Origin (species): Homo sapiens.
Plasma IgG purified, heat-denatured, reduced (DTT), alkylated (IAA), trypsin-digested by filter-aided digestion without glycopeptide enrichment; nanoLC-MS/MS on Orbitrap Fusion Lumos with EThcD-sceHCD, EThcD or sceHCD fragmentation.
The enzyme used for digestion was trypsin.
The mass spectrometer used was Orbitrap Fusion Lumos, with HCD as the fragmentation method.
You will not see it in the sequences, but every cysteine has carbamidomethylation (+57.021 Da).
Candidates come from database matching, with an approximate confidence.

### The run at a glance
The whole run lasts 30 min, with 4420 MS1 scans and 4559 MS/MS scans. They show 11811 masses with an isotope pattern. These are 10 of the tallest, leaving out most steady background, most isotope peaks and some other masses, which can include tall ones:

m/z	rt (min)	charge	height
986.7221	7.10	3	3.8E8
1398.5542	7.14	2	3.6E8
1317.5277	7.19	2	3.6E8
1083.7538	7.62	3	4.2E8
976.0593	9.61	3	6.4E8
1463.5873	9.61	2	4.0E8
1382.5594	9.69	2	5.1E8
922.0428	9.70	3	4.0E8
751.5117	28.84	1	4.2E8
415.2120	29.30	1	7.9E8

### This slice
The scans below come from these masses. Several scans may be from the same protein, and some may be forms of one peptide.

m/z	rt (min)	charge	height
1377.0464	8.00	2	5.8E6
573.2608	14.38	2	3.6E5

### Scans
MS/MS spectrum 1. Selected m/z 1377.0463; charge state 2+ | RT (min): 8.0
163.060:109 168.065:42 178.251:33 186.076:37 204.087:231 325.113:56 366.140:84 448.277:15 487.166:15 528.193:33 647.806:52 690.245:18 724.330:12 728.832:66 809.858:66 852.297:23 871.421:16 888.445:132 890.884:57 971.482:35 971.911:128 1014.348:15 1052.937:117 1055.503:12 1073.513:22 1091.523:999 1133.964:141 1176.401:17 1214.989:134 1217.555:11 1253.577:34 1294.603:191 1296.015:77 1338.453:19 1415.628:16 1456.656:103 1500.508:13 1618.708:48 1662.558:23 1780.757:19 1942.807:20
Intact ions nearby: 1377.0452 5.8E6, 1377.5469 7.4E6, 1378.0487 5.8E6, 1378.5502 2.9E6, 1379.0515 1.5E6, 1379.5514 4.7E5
Best match: no peptide assigned

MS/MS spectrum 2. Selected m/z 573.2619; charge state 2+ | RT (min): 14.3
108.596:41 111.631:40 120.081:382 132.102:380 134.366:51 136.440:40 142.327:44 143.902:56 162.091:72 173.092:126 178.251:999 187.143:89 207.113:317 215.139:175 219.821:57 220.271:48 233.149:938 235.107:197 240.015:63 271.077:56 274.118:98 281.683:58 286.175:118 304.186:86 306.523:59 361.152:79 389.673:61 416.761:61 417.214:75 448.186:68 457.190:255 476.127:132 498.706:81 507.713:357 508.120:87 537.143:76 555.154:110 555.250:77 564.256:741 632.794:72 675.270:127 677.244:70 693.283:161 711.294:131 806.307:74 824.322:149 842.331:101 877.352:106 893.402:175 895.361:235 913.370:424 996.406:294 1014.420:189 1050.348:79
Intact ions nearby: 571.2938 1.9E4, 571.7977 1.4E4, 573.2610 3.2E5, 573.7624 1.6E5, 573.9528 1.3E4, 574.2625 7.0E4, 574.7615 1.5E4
Best match: FSGSSSGTMATL
Match confidence: 90%
Source protein: Immunoglobulin lambda variable 3-10 (IGLV3-10, A0A075B6K4)
Annotation:
- 132.102: y1
- 233.149: y2
- 304.186: y3
- 235.107: b2
- 711.294: b8
- 842.331: b9
- 913.370: b10
- 1014.420: b11
- 215.139: y2-H2O
- 286.175: y3-H2O
- 417.214: y4-H2O
- 893.402: y10-H2O
- 274.118: b3-H2O
- 361.152: b4-H2O
- 448.186: b5-H2O
- 693.283: b8-H2O
- 824.322: b9-H2O
- 895.361: b10-H2O
- 996.406: b11-H2O
- 207.113: a2
- 564.256: precursor-H2O++
- 173.092: int AT
- 120.081: F immonium

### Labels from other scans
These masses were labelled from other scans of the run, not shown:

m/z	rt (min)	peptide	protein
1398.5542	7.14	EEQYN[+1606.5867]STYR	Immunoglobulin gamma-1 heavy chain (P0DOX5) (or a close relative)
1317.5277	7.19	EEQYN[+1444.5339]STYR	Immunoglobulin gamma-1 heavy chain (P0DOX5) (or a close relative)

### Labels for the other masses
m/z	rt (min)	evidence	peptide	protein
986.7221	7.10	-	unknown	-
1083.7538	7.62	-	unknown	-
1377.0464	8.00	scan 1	unknown	-
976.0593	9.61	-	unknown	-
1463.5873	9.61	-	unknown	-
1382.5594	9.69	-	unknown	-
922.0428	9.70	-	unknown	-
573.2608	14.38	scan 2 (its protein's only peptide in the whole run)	FSGSSSGTMATL	IGLV3-10 (rests on one peptide)
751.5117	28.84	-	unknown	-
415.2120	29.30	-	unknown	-